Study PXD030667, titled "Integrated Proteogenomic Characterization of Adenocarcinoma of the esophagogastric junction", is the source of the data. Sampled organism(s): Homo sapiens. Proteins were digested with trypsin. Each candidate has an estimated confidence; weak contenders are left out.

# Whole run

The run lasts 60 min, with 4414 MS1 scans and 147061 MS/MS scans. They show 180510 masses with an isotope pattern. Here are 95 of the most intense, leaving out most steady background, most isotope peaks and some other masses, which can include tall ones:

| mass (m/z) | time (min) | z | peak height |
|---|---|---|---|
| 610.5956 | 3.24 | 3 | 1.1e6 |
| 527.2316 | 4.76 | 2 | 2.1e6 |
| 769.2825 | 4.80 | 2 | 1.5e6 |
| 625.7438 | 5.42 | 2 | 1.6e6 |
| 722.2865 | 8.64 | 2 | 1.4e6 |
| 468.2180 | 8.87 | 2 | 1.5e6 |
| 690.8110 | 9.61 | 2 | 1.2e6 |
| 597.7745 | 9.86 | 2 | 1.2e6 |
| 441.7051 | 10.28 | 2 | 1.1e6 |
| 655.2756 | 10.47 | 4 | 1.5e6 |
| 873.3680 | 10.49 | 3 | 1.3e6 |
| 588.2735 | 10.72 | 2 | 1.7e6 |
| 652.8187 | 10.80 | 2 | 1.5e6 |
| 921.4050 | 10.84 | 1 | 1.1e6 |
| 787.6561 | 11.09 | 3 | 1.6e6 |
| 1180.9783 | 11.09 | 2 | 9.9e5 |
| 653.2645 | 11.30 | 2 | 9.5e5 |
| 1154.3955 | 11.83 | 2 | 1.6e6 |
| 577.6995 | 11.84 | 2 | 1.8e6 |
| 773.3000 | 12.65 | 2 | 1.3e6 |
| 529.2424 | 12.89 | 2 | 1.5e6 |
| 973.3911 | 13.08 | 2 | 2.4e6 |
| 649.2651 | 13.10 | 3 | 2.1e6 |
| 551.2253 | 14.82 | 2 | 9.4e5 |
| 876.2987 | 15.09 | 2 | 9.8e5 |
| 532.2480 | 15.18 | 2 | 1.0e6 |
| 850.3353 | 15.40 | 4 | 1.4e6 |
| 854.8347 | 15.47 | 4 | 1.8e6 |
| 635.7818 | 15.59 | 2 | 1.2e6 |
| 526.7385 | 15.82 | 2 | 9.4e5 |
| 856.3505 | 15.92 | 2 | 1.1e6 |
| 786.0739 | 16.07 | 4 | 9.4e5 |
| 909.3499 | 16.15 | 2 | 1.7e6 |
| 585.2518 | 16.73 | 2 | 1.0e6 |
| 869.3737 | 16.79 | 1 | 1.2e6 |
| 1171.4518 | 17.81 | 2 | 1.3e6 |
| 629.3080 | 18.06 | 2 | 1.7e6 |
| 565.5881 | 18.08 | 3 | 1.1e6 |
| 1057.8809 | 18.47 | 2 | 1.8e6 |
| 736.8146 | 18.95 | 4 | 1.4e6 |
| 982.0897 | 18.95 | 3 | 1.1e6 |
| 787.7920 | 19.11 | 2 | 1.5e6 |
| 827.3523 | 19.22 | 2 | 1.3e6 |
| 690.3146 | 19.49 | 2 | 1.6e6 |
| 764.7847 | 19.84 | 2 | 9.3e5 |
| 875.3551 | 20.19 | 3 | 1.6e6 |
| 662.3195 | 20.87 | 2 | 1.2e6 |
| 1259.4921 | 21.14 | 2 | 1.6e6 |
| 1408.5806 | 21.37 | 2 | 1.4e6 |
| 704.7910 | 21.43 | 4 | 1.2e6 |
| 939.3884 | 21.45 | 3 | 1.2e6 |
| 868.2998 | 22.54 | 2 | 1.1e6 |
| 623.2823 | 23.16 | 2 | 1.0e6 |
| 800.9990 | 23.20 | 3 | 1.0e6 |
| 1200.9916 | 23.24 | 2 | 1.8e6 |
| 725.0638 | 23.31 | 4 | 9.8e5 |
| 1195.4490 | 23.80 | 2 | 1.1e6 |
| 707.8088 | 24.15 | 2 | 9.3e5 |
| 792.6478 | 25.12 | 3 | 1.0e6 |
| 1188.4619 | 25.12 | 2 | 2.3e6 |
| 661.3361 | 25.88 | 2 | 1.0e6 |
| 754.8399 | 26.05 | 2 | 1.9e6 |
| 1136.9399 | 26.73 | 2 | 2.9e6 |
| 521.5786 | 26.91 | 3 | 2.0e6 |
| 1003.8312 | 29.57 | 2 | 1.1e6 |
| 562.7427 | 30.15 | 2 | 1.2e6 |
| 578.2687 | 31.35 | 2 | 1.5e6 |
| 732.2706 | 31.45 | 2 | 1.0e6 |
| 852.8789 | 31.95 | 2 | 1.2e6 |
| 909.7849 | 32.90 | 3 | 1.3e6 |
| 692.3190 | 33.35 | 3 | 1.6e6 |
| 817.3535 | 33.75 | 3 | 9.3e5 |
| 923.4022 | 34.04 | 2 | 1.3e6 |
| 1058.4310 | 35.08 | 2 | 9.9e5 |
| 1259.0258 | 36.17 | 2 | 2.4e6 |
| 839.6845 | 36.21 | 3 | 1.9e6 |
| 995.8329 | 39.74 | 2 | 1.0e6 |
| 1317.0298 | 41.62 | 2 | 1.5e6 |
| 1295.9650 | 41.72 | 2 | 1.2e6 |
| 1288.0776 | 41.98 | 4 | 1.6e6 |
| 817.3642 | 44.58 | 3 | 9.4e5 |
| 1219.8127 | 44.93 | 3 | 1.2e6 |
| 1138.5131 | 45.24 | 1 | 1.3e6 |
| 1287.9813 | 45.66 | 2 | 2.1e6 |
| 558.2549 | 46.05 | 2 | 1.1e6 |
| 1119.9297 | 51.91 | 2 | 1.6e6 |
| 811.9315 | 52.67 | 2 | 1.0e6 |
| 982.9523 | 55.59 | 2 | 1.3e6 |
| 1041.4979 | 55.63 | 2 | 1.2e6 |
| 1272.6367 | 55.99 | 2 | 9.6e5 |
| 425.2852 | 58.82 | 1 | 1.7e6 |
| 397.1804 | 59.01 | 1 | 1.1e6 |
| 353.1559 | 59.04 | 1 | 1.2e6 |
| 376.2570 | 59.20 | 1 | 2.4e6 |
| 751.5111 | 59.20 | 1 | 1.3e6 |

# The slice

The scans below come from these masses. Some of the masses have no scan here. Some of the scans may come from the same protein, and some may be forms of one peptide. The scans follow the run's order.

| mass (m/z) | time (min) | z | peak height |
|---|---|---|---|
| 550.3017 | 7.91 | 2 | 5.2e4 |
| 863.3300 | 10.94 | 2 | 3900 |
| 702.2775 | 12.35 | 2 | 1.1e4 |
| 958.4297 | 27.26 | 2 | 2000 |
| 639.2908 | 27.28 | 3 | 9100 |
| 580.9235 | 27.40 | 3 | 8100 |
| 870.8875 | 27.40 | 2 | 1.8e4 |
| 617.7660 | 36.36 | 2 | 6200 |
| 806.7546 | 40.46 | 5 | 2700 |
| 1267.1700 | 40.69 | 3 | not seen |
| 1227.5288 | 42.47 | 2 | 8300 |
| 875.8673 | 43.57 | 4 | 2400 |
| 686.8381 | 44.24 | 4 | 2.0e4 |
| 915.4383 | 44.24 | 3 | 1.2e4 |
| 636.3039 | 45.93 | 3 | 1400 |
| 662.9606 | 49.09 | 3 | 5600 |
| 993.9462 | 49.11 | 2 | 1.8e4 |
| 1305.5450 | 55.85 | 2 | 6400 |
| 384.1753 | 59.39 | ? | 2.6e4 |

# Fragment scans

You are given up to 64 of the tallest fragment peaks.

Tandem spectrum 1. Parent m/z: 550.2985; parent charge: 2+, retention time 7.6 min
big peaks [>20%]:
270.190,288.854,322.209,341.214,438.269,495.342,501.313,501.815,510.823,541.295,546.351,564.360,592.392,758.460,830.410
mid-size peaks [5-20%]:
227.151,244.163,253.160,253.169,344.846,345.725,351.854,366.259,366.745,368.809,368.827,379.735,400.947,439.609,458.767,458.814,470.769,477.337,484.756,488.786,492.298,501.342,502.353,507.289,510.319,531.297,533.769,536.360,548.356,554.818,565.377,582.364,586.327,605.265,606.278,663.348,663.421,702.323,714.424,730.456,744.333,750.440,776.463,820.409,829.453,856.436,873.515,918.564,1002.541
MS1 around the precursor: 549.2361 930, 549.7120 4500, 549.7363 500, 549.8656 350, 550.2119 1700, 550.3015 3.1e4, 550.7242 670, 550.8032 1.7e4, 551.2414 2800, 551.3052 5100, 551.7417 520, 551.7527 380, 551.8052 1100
Suggested sequence: LRPKS(+79.97)PPPK [99%]
Peak annotations:
244.163,y2
341.214,y3
438.269,y4
605.265,y5
830.410,y7
270.190,b2
495.342,b4
856.436,b7
507.289,y5-H3PO4
484.756,y8-H2O²⁺
253.160,b2-NH3
564.360,b5-H3PO4
758.460,b7-H3PO4
379.735,b7-H3PO4²⁺
501.313,precursor-H3PO4²⁺
541.295,precursor-H2O²⁺
501.815,precursor-H3PO4²⁺+i

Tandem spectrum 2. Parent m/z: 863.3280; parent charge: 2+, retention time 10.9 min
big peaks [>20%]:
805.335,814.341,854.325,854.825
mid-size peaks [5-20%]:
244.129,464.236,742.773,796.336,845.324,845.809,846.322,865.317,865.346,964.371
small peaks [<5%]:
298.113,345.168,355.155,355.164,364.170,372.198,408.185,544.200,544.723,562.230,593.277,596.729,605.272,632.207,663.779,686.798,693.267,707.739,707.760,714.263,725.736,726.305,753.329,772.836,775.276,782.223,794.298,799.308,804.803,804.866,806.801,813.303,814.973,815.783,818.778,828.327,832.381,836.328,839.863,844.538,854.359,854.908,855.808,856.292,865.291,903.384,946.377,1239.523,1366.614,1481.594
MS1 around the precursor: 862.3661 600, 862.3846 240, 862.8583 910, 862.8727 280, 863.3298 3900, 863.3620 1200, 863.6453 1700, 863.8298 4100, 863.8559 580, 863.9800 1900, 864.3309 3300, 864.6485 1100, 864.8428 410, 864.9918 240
Suggested sequence: ELNS(+79.97)NHDGADETSEK [90%]
Peak annotations:
464.236,y4
593.277,y5
544.723,y10²⁺
775.276,b6
1481.594,b14-H3PO4
814.341,precursor-H3PO4²⁺
854.325,precursor-H2O²⁺
854.825,precursor-NH3²⁺

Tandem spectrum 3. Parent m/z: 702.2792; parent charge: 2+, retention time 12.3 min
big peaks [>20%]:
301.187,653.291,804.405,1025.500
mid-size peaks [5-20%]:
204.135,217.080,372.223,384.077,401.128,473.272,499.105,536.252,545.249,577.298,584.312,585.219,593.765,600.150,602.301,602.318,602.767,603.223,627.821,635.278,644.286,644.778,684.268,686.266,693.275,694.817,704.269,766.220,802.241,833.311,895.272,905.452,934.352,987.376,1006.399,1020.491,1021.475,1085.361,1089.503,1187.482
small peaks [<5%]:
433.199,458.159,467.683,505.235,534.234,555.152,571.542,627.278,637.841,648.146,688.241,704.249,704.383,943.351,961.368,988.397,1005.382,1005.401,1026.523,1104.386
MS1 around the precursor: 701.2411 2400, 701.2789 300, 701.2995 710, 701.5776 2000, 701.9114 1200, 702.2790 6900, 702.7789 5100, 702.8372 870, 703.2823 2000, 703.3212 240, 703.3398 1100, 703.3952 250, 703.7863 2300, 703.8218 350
Suggested sequence: TDS(+79.97)DTTTETAPGK [99%]
Peak annotations:
204.135,y2
301.187,y3
372.223,y4
473.272,y5
602.318,y6
804.405,y8
905.452,y9
1020.491,y10
1187.482,y11
217.080,b2
384.077,b3
499.105,b4
600.150,b5
802.241,b7
584.312,y6-H2O
1089.503,y11-H3PO4
545.249,y11-H3PO4²⁺
602.767,y12-H3PO4²⁺
401.128,b4-H3PO4
603.223,b6-H3PO4
704.269,b7-H3PO4
833.311,b8-H3PO4
934.352,b9-H3PO4
1005.401,b10-H3PO4
1085.361,b10-H2O
653.291,precursor-H3PO4²⁺
693.275,precursor-H2O²⁺

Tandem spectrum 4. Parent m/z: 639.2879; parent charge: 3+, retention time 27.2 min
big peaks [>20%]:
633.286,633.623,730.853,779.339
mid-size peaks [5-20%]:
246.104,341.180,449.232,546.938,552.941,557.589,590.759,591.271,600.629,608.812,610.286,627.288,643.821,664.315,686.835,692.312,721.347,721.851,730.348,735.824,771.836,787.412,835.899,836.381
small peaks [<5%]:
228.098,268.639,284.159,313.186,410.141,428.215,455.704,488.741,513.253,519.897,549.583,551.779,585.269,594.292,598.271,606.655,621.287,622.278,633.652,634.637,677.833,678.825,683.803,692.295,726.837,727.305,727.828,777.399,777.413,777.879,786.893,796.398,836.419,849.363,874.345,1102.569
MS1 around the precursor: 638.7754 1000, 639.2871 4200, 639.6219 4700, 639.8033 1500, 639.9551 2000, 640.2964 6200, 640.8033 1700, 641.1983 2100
Suggested sequence: SGTLSSS(+79.97)NPDLLQSHHR [90%] or SGTLSS(+79.97)SNPDLLQSHHR [5%]
Peak annotations under the best match:
449.232,y3
268.639,y4²⁺
664.315,y5
777.413,y6
1102.569,y9
551.779,y9²⁺
608.812,y10²⁺
692.312,y11²⁺
735.824,y12²⁺
779.339,y13²⁺
835.899,y14²⁺
557.589,y14³⁺
591.271,y15³⁺
246.104,b3
683.803,y11-NH3²⁺
686.835,y12-H3PO4²⁺
726.837,y12-H2O²⁺
727.305,y12-NH3²⁺
730.348,y13-H3PO4²⁺
786.893,y14-H3PO4²⁺
228.098,b3-H2O
341.180,b4-H2O
428.215,b5-H2O
633.286,precursor-H2O³⁺
633.623,precursor-NH3³⁺

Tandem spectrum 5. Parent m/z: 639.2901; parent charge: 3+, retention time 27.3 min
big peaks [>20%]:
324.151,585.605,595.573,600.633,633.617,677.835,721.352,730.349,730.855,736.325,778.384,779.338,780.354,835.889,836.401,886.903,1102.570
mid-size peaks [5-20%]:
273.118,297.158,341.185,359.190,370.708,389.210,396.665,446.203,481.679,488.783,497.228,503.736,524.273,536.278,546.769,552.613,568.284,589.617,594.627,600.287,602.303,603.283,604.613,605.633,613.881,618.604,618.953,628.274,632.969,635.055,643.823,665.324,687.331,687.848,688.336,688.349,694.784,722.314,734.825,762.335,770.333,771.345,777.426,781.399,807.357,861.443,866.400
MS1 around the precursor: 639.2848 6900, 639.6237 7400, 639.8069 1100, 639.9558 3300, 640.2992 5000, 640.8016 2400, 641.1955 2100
Suggested sequence: not identified

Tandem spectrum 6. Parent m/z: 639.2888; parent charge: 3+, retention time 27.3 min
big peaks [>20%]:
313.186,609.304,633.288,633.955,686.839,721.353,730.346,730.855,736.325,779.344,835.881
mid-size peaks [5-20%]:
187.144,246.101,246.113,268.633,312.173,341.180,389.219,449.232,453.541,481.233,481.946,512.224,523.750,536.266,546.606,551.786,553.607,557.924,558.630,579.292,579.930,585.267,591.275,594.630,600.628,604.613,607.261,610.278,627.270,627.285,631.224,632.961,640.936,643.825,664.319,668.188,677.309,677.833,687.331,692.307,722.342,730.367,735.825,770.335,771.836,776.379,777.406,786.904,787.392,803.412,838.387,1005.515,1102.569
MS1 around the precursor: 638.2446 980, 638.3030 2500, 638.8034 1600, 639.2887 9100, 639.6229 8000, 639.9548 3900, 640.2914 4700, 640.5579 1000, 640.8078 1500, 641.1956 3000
The same precursor as scan 4 and at about the same time. Shared peaks include that scan's y6, y9, y9²⁺, y11²⁺, y12²⁺, y13²⁺, y14²⁺ and y15³⁺.
Suggested sequence: SGTLSSS(+79.97)NPDLLQSHHR [95%]
Peak annotations:
312.173,y2
449.232,y3
536.266,y4
268.633,y4²⁺
664.319,y5
777.406,y6
1005.515,y8
1102.569,y9
551.786,y9²⁺
692.307,y11²⁺
735.825,y12²⁺
779.344,y13²⁺
835.881,y14²⁺
591.275,y15³⁺
610.278,y16³⁺
686.839,y12-H3PO4²⁺
730.346,y13-H3PO4²⁺
770.335,y13-H2O²⁺
786.904,y14-H3PO4²⁺
341.180,b4-H2O
633.288,precursor-H2O³⁺
736.325,y12²⁺+i

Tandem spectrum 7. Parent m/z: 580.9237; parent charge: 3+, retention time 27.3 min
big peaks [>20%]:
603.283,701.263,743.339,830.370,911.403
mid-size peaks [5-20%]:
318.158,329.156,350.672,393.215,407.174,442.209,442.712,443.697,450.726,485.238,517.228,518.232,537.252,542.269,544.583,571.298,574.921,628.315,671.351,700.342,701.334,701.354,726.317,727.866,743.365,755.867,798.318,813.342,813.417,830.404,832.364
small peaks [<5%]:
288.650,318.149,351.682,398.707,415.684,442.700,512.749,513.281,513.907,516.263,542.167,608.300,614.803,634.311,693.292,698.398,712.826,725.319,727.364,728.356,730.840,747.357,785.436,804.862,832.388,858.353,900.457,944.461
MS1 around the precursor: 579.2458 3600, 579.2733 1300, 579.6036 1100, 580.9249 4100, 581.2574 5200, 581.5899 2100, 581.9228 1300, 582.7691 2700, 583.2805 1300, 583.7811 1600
Suggested sequence: QNQSRESLEQAQS(+79.97)R [90%]
Peak annotations:
798.318,y6
911.403,y7
743.339,b6
830.370,b7
415.684,b7²⁺
700.342,b12²⁺
571.298,y5-H3PO4
350.672,y6-H3PO4²⁺
813.417,y7-H3PO4
900.457,y8-H3PO4
450.726,y8-H3PO4²⁺
725.319,b6-H2O
726.317,b6-NH3
813.342,b7-NH3
407.174,b7-NH3²⁺
574.921,precursor-H2O³⁺

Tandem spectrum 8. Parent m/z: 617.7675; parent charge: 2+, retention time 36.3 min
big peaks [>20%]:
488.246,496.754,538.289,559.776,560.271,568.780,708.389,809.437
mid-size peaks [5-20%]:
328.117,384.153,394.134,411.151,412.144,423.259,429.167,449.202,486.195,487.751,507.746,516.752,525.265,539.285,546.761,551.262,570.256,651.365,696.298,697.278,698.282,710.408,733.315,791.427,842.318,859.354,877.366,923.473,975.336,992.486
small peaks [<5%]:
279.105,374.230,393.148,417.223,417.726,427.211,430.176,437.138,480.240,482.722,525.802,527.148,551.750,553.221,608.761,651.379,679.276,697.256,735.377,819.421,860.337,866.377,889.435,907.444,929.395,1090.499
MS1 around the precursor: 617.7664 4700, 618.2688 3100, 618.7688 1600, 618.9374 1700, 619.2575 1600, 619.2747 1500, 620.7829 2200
Suggested sequence: SGS(+79.97)NTGLDYIK [98%]
Peak annotations:
423.259,y3
538.289,y4
651.365,y5
708.389,y6
809.437,y7
923.473,y8
1090.499,y9
527.148,b5
697.256,b7
975.336,b9
791.427,y7-H2O
992.486,y9-H3PO4
496.754,y9-H3PO4²⁺
525.265,y10-H3PO4²⁺
429.167,b5-H3PO4
486.195,b6-H3PO4
877.366,b9-H3PO4
568.780,precursor-H3PO4²⁺
608.761,precursor-H2O²⁺
449.202,GLDY internal

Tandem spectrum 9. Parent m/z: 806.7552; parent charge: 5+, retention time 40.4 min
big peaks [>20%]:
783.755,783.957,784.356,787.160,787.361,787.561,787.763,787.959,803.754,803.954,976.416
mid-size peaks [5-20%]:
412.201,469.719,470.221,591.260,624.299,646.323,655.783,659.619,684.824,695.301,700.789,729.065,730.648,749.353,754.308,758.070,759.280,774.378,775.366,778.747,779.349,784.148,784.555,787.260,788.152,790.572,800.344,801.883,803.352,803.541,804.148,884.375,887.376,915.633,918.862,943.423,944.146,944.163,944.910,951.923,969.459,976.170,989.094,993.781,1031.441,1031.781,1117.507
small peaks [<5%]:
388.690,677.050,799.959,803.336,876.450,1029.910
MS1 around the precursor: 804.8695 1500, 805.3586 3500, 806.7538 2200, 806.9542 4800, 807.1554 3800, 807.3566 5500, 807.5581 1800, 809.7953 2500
Suggested sequence: KELNSNHDGADETS(+79.97)EKEQQEAIEHIDEVQNEIDR [40%] or KELNSNHDGADET(+79.97)SEKEQQEAIEHIDEVQNEIDR [15%]
Peak annotations under the best match:
646.323,y5
774.378,y6
1117.507,y9
969.459,y16²⁺
1031.441,y26³⁺
412.201,b7²⁺
469.719,b8²⁺
591.260,b11²⁺
655.783,b12²⁺
787.160,precursor-H3PO4⁵⁺
803.352,precursor-NH3⁵⁺
470.221,b8²⁺+i
787.361,precursor-H3PO4⁵⁺+i
787.561,precursor-H3PO4⁵⁺+2i
787.763,precursor-H3PO4⁵⁺+3i
1031.781,y26³⁺+i

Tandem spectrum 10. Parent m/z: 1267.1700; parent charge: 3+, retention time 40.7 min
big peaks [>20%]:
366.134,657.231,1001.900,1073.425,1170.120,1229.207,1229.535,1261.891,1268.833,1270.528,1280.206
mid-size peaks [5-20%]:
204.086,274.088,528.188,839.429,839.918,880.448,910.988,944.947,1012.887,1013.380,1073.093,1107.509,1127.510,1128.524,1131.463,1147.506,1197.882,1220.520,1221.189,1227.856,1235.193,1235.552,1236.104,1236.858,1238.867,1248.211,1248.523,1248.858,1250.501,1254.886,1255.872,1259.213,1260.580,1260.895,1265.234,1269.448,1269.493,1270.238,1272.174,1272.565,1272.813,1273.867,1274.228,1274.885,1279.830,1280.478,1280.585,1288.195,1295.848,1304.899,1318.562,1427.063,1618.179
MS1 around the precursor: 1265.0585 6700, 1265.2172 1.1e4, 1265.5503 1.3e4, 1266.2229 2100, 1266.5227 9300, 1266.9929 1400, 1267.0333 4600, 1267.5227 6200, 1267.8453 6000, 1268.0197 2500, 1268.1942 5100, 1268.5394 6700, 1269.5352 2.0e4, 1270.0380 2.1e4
Suggested sequence: unidentified

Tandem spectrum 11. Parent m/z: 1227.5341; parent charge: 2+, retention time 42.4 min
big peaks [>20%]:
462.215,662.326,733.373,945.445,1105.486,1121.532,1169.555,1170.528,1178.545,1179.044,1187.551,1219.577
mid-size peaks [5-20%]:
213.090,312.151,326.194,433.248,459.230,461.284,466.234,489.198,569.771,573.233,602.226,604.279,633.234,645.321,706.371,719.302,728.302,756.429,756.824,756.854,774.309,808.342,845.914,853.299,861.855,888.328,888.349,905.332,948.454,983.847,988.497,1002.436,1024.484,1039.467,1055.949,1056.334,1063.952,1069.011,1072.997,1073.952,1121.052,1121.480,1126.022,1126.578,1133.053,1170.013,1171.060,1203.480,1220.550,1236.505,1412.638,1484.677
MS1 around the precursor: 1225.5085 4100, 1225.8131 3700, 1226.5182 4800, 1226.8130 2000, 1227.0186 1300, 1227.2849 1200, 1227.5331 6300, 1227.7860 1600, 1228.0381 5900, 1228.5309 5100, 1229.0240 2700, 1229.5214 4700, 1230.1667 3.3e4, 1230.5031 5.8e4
Suggested sequence: DPVQC(+57.02)S(+79.97)RDVVIC(+57.02)PDASLEDAK [99%]
Peak annotations:
462.215,y4
662.326,y6
733.373,y7
945.445,y9
1105.486,y10
1121.480,y19²⁺
1170.013,y20²⁺
213.090,b2
312.151,b3
1236.505,b10
645.321,y6-NH3
1121.052,y20-H3PO4²⁺
905.332,b7-H2O
1039.467,b9-H3PO4
569.771,b10-H3PO4²⁺
888.349,b15-NH3²⁺
1178.545,precursor-H3PO4²⁺
1179.044,precursor-H3PO4²⁺+i

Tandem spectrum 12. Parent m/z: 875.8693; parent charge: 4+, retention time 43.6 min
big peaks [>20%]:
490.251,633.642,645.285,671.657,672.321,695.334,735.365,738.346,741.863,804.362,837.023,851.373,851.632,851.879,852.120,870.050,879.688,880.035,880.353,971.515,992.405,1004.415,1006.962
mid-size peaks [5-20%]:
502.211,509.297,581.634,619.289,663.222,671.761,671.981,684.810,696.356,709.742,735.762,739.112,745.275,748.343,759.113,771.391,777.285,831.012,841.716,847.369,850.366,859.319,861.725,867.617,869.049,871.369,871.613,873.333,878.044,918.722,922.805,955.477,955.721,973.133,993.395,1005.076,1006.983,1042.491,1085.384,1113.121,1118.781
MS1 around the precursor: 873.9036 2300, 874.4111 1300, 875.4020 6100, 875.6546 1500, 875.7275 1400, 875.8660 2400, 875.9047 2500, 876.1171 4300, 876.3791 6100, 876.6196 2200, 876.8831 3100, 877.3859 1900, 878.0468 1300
Suggested sequence: unidentified

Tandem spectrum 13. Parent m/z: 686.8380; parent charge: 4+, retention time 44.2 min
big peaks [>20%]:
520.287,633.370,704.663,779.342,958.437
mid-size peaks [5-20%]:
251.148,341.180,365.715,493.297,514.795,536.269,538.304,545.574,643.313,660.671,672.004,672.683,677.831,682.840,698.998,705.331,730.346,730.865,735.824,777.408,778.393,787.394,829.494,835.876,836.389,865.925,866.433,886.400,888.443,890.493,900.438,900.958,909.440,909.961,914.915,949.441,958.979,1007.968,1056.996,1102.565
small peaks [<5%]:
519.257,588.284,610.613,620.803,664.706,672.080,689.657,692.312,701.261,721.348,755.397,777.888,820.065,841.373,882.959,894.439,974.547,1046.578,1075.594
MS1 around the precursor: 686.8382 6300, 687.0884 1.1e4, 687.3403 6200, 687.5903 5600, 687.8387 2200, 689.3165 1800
Relative to scan 6, this peptide measures about 828.48 Da heavier. The peaks in common include that scan's y4, y6, y9, y11²⁺, y12²⁺, y13²⁺ and y14²⁺.
Suggested sequence: HIPTALPVSGTLSSS(+79.97)NPDLLQSHHR [90%] or HIPTALPVSGTLSS(+79.97)SNPDLLQSHHR [5%]
Peak annotations under the best match:
536.269,y4
777.408,y6
890.493,y7
1102.565,y9
692.312,y11²⁺
735.824,y12²⁺
779.342,y13²⁺
835.876,y14²⁺
886.400,y15²⁺
914.915,y16²⁺
958.437,y17²⁺
1007.968,y18²⁺
704.663,y19³⁺
251.148,b2
520.287,b5
633.370,b6
365.715,b7²⁺
829.494,b8
643.313,y11-H3PO4²⁺
730.346,y13-H3PO4²⁺
865.925,y16-H3PO4²⁺
909.440,y17-H3PO4²⁺
949.441,y17-H2O²⁺
958.979,y18-H3PO4²⁺
341.180,PVSG internal
866.433,y16-H3PO4²⁺+i

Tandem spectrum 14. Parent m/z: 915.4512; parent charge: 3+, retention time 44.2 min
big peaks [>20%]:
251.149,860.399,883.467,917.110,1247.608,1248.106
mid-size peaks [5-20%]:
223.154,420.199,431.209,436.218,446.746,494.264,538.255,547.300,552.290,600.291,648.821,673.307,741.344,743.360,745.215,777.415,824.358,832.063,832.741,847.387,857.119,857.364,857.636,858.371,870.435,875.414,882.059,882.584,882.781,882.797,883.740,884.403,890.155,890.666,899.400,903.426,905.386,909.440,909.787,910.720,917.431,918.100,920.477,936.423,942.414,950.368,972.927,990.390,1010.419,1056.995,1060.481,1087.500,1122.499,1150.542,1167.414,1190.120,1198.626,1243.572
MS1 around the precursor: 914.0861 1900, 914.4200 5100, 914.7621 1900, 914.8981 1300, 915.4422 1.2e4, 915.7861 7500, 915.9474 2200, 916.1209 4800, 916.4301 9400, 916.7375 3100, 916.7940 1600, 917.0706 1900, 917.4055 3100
Suggested sequence: HIPTALPVS(+79.97)GTLSSSNPDLLQSHHR [15%] or HIPTALPVSGTLS(+79.97)SSNPDLLQSHHR [10%] or HIPTALPVSGTLSSS(+79.97)NPDLLQSHHR [10%] or HIPTALPVSGTLSS(+79.97)SNPDLLQSHHR [10%]
Peak annotations under the best match:
777.415,y6
1247.608,y23²⁺
251.149,b2
870.435,b17²⁺
494.264,y8-H2O²⁺
1198.626,y10-H2O
600.291,y10-NH3²⁺
223.154,a2
882.797,precursor-H3PO4³⁺
909.440,precursor-H2O³⁺
909.787,precursor-NH3³⁺
1248.106,y23²⁺+i

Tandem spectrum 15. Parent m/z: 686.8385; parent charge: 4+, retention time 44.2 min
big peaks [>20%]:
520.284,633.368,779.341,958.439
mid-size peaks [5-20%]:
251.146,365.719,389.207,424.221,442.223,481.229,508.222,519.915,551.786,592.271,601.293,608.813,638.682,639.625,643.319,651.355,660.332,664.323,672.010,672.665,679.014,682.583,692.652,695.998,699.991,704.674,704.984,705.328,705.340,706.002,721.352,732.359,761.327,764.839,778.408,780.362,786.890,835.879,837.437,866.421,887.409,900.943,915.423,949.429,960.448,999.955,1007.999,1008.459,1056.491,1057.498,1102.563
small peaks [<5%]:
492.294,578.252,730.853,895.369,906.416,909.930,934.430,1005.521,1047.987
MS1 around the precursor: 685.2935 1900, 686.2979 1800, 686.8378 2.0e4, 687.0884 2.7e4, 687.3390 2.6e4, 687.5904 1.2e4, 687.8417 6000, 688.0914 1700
Same precursor as scan 13 and at about the same time. Shared peaks include that scan's b5, b6, b7²⁺, y9, y13²⁺, y14²⁺, y17²⁺ and y19³⁺.
Suggested sequence: HIPTALPVSGTLSSS(+79.97)NPDLLQSHHR [75%] or HIPTALPVSGTLS(+79.97)SSNPDLLQSHHR [10%] or HIPTALPVSGTLSS(+79.97)SNPDLLQSHHR [10%]
Peak annotations under the best match:
664.323,y5
389.207,y6²⁺
1005.521,y8
1102.563,y9
551.786,y9²⁺
608.813,y10²⁺
779.341,y13²⁺
835.879,y14²⁺
958.439,y17²⁺
1056.491,y19²⁺
704.674,y19³⁺
251.146,b2
520.284,b5
633.368,b6
365.719,b7²⁺
643.319,y11-H3PO4²⁺
786.890,y14-H3PO4²⁺
906.416,y16-NH3²⁺
949.429,y17-H2O²⁺
1047.987,y19-NH3²⁺
682.583,precursor-NH3⁴⁺

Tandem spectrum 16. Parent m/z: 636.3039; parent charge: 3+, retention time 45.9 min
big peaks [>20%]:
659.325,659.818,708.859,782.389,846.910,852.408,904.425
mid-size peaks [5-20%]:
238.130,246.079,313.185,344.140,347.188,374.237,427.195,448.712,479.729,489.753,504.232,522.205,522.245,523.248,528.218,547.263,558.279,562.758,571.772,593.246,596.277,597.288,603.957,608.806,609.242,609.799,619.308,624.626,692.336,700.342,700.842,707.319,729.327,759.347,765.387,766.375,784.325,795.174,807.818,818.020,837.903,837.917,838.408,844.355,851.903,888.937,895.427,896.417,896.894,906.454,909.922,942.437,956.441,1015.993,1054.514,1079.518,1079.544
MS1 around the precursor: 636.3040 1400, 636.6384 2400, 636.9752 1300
Suggested sequence: VDEFVTHNLSFDEINK [99%]
Peak annotations:
374.237,y3
765.387,y6
852.408,y7
1079.544,y9
608.806,y10²⁺
659.325,y11²⁺
708.859,y12²⁺
782.389,y13²⁺
846.910,y14²⁺
904.425,y15²⁺
344.140,b3
942.437,b8
571.772,b10²⁺
700.342,y12-NH3²⁺
837.917,y14-H2O²⁺
838.408,y14-NH3²⁺
895.427,y15-H2O²⁺

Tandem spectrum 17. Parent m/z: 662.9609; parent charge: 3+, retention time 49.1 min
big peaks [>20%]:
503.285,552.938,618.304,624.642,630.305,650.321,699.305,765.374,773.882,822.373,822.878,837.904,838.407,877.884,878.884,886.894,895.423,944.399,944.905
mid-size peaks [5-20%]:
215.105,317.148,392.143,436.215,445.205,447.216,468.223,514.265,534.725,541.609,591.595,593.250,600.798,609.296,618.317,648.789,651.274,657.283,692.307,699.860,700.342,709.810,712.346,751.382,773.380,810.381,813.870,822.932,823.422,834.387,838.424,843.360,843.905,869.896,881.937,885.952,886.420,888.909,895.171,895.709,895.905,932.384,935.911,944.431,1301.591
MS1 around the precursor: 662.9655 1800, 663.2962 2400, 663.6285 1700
Relative to scan 16, the neutral mass is about 79.97 Da heavier. Shared peaks include scan 16's y6. Shifted by that mass, divided by the ion's charge: that scan's y7 to 932.384, y10²⁺ to 648.789, y11²⁺ to 699.305, y13²⁺ to 822.373, y14²⁺ to 886.894.
Suggested sequence: VDEFVTHNLS(+79.97)FDEINK [98%]
Peak annotations:
503.285,y4
618.304,y5
765.374,y6
932.384,y7
648.789,y10²⁺
699.305,y11²⁺
822.373,y13²⁺
886.894,y14²⁺
591.595,y14³⁺
944.399,y15²⁺
215.105,b2
834.387,y7-H3PO4
650.321,y11-H3PO4²⁺
699.860,y12-H3PO4²⁺
773.380,y13-H3PO4²⁺
813.870,y13-NH3²⁺
837.904,y14-H3PO4²⁺
877.884,y14-H2O²⁺
895.423,y15-H3PO4²⁺
935.911,y15-NH3²⁺
810.381,b7-H2O
630.305,precursor-H3PO4³⁺
657.283,precursor-NH3³⁺
392.143,DEF internal
822.878,y13²⁺+i
838.407,y14-H3PO4²⁺+i

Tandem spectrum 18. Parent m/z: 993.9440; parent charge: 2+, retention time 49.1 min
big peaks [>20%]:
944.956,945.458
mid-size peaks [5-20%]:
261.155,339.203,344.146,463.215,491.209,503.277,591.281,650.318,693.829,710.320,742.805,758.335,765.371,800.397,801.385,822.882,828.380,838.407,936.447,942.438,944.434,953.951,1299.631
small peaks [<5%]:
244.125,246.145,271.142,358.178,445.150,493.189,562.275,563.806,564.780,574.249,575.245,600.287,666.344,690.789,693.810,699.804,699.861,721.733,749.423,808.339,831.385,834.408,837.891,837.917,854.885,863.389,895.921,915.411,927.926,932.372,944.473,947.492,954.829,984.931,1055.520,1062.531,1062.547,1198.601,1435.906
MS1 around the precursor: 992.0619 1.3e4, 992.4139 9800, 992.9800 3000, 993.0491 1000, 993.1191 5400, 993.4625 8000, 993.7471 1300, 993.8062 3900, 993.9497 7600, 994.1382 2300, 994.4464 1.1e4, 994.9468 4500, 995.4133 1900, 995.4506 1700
Same neutral mass as scan 17, in a different charge state and at about the same time. Recurring here: scan 17's y4, y6 and y7.
Suggested sequence: VDEFVTHNLS(+79.97)FDEINK [99%]
Peak annotations:
261.155,y2
503.277,y4
765.371,y6
932.372,y7
344.146,b3
491.209,b4
828.380,b7
942.438,b8
1055.520,b9
742.805,b12²⁺
244.125,y2-NH3
600.287,y5-H2O
834.408,y7-H3PO4
947.492,y8-H3PO4
1198.601,y10-H3PO4
1299.631,y11-H3PO4
650.318,y11-H3PO4²⁺
690.789,y11-NH3²⁺
699.861,y12-H3PO4²⁺
837.917,y14-H3PO4²⁺
463.215,b8-NH3²⁺
693.829,b12-H3PO4²⁺
758.335,b13-H3PO4²⁺
944.956,precursor-H3PO4²⁺
984.931,precursor-H2O²⁺
945.458,precursor-H3PO4²⁺+i

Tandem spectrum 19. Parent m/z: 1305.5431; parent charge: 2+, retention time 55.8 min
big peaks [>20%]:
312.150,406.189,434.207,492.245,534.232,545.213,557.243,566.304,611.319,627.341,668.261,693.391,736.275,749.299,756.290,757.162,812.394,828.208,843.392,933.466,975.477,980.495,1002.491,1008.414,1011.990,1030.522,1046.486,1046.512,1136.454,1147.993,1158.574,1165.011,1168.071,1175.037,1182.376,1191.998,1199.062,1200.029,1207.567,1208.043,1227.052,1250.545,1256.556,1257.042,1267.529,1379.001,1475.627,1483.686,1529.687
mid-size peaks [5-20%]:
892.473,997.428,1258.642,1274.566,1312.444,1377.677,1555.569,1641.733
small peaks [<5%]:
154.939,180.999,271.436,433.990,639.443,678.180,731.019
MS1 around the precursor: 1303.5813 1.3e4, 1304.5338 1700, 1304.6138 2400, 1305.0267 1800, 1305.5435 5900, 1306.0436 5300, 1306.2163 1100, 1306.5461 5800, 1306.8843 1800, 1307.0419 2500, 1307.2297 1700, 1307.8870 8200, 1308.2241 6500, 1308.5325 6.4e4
Suggested sequence: unknown

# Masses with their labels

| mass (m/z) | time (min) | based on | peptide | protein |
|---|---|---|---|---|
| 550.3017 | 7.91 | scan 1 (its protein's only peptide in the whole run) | LRPKS(+79.97)PPPK | METTL14 (rests on one peptide) |
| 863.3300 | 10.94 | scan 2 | ELNS(+79.97)NHDGADETSEK | SET |
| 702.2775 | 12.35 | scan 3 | TDS(+79.97)DTTTETAPGK | HRH1 |
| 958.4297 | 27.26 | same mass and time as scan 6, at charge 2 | SGTLSSS(+79.97)NPDLLQSHHR | RAPGEF2 |
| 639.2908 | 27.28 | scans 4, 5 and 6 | SGTLSSS(+79.97)NPDLLQSHHR | RAPGEF2 |
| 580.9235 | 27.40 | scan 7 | QNQSRESLEQAQS(+79.97)R | RAPGEF2 |
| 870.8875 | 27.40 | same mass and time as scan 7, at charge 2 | QNQSRESLEQAQS(+79.97)R | RAPGEF2 |
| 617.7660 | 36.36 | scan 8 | SGS(+79.97)NTGLDYIK | HRH1 |
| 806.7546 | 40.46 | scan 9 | KELNSNHDGADETS(+79.97)EKEQQEAIEHIDEVQNEIDR (only a guess) | SET, if the peptide is right |
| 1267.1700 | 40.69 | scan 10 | unknown | - |
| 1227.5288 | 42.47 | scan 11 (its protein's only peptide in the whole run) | DPVQC(+57.02)S(+79.97)RDVVIC(+57.02)PDASLEDAK | PARK7 (rests on one peptide) |
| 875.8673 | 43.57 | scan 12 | unknown | - |
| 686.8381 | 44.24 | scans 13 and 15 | HIPTALPVSGTLSSS(+79.97)NPDLLQSHHR (site uncertain) | RAPGEF2 |
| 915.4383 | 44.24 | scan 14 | HIPTALPVS(+79.97)GTLSSSNPDLLQSHHR (only a guess) | RAPGEF2, if the peptide is right |
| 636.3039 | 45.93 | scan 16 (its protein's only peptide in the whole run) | VDEFVTHNLSFDEINK | ADH5 (rests on one peptide) |
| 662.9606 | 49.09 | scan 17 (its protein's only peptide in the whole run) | VDEFVTHNLS(+79.97)FDEINK | ADH5 (rests on one peptide) |
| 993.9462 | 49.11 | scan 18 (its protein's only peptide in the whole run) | VDEFVTHNLS(+79.97)FDEINK | ADH5 (rests on one peptide) |
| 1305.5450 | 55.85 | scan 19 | unknown | - |
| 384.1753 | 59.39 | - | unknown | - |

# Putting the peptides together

- Scans 3 and 8: 2 peptides of Histamine H1 receptor (HRH1, P35367). These scans cover residues 361-373 and 378-388 of its 487 residues.
- Scans 4, 6, 7, 13 and 15: 3 peptides of Rap guanine nucleotide exchange factor 2 (RAPGEF2, Q9Y4G8). These scans cover residues 571-595 and 1310-1323 of its 1499 residues. Scan 14 may belong here too.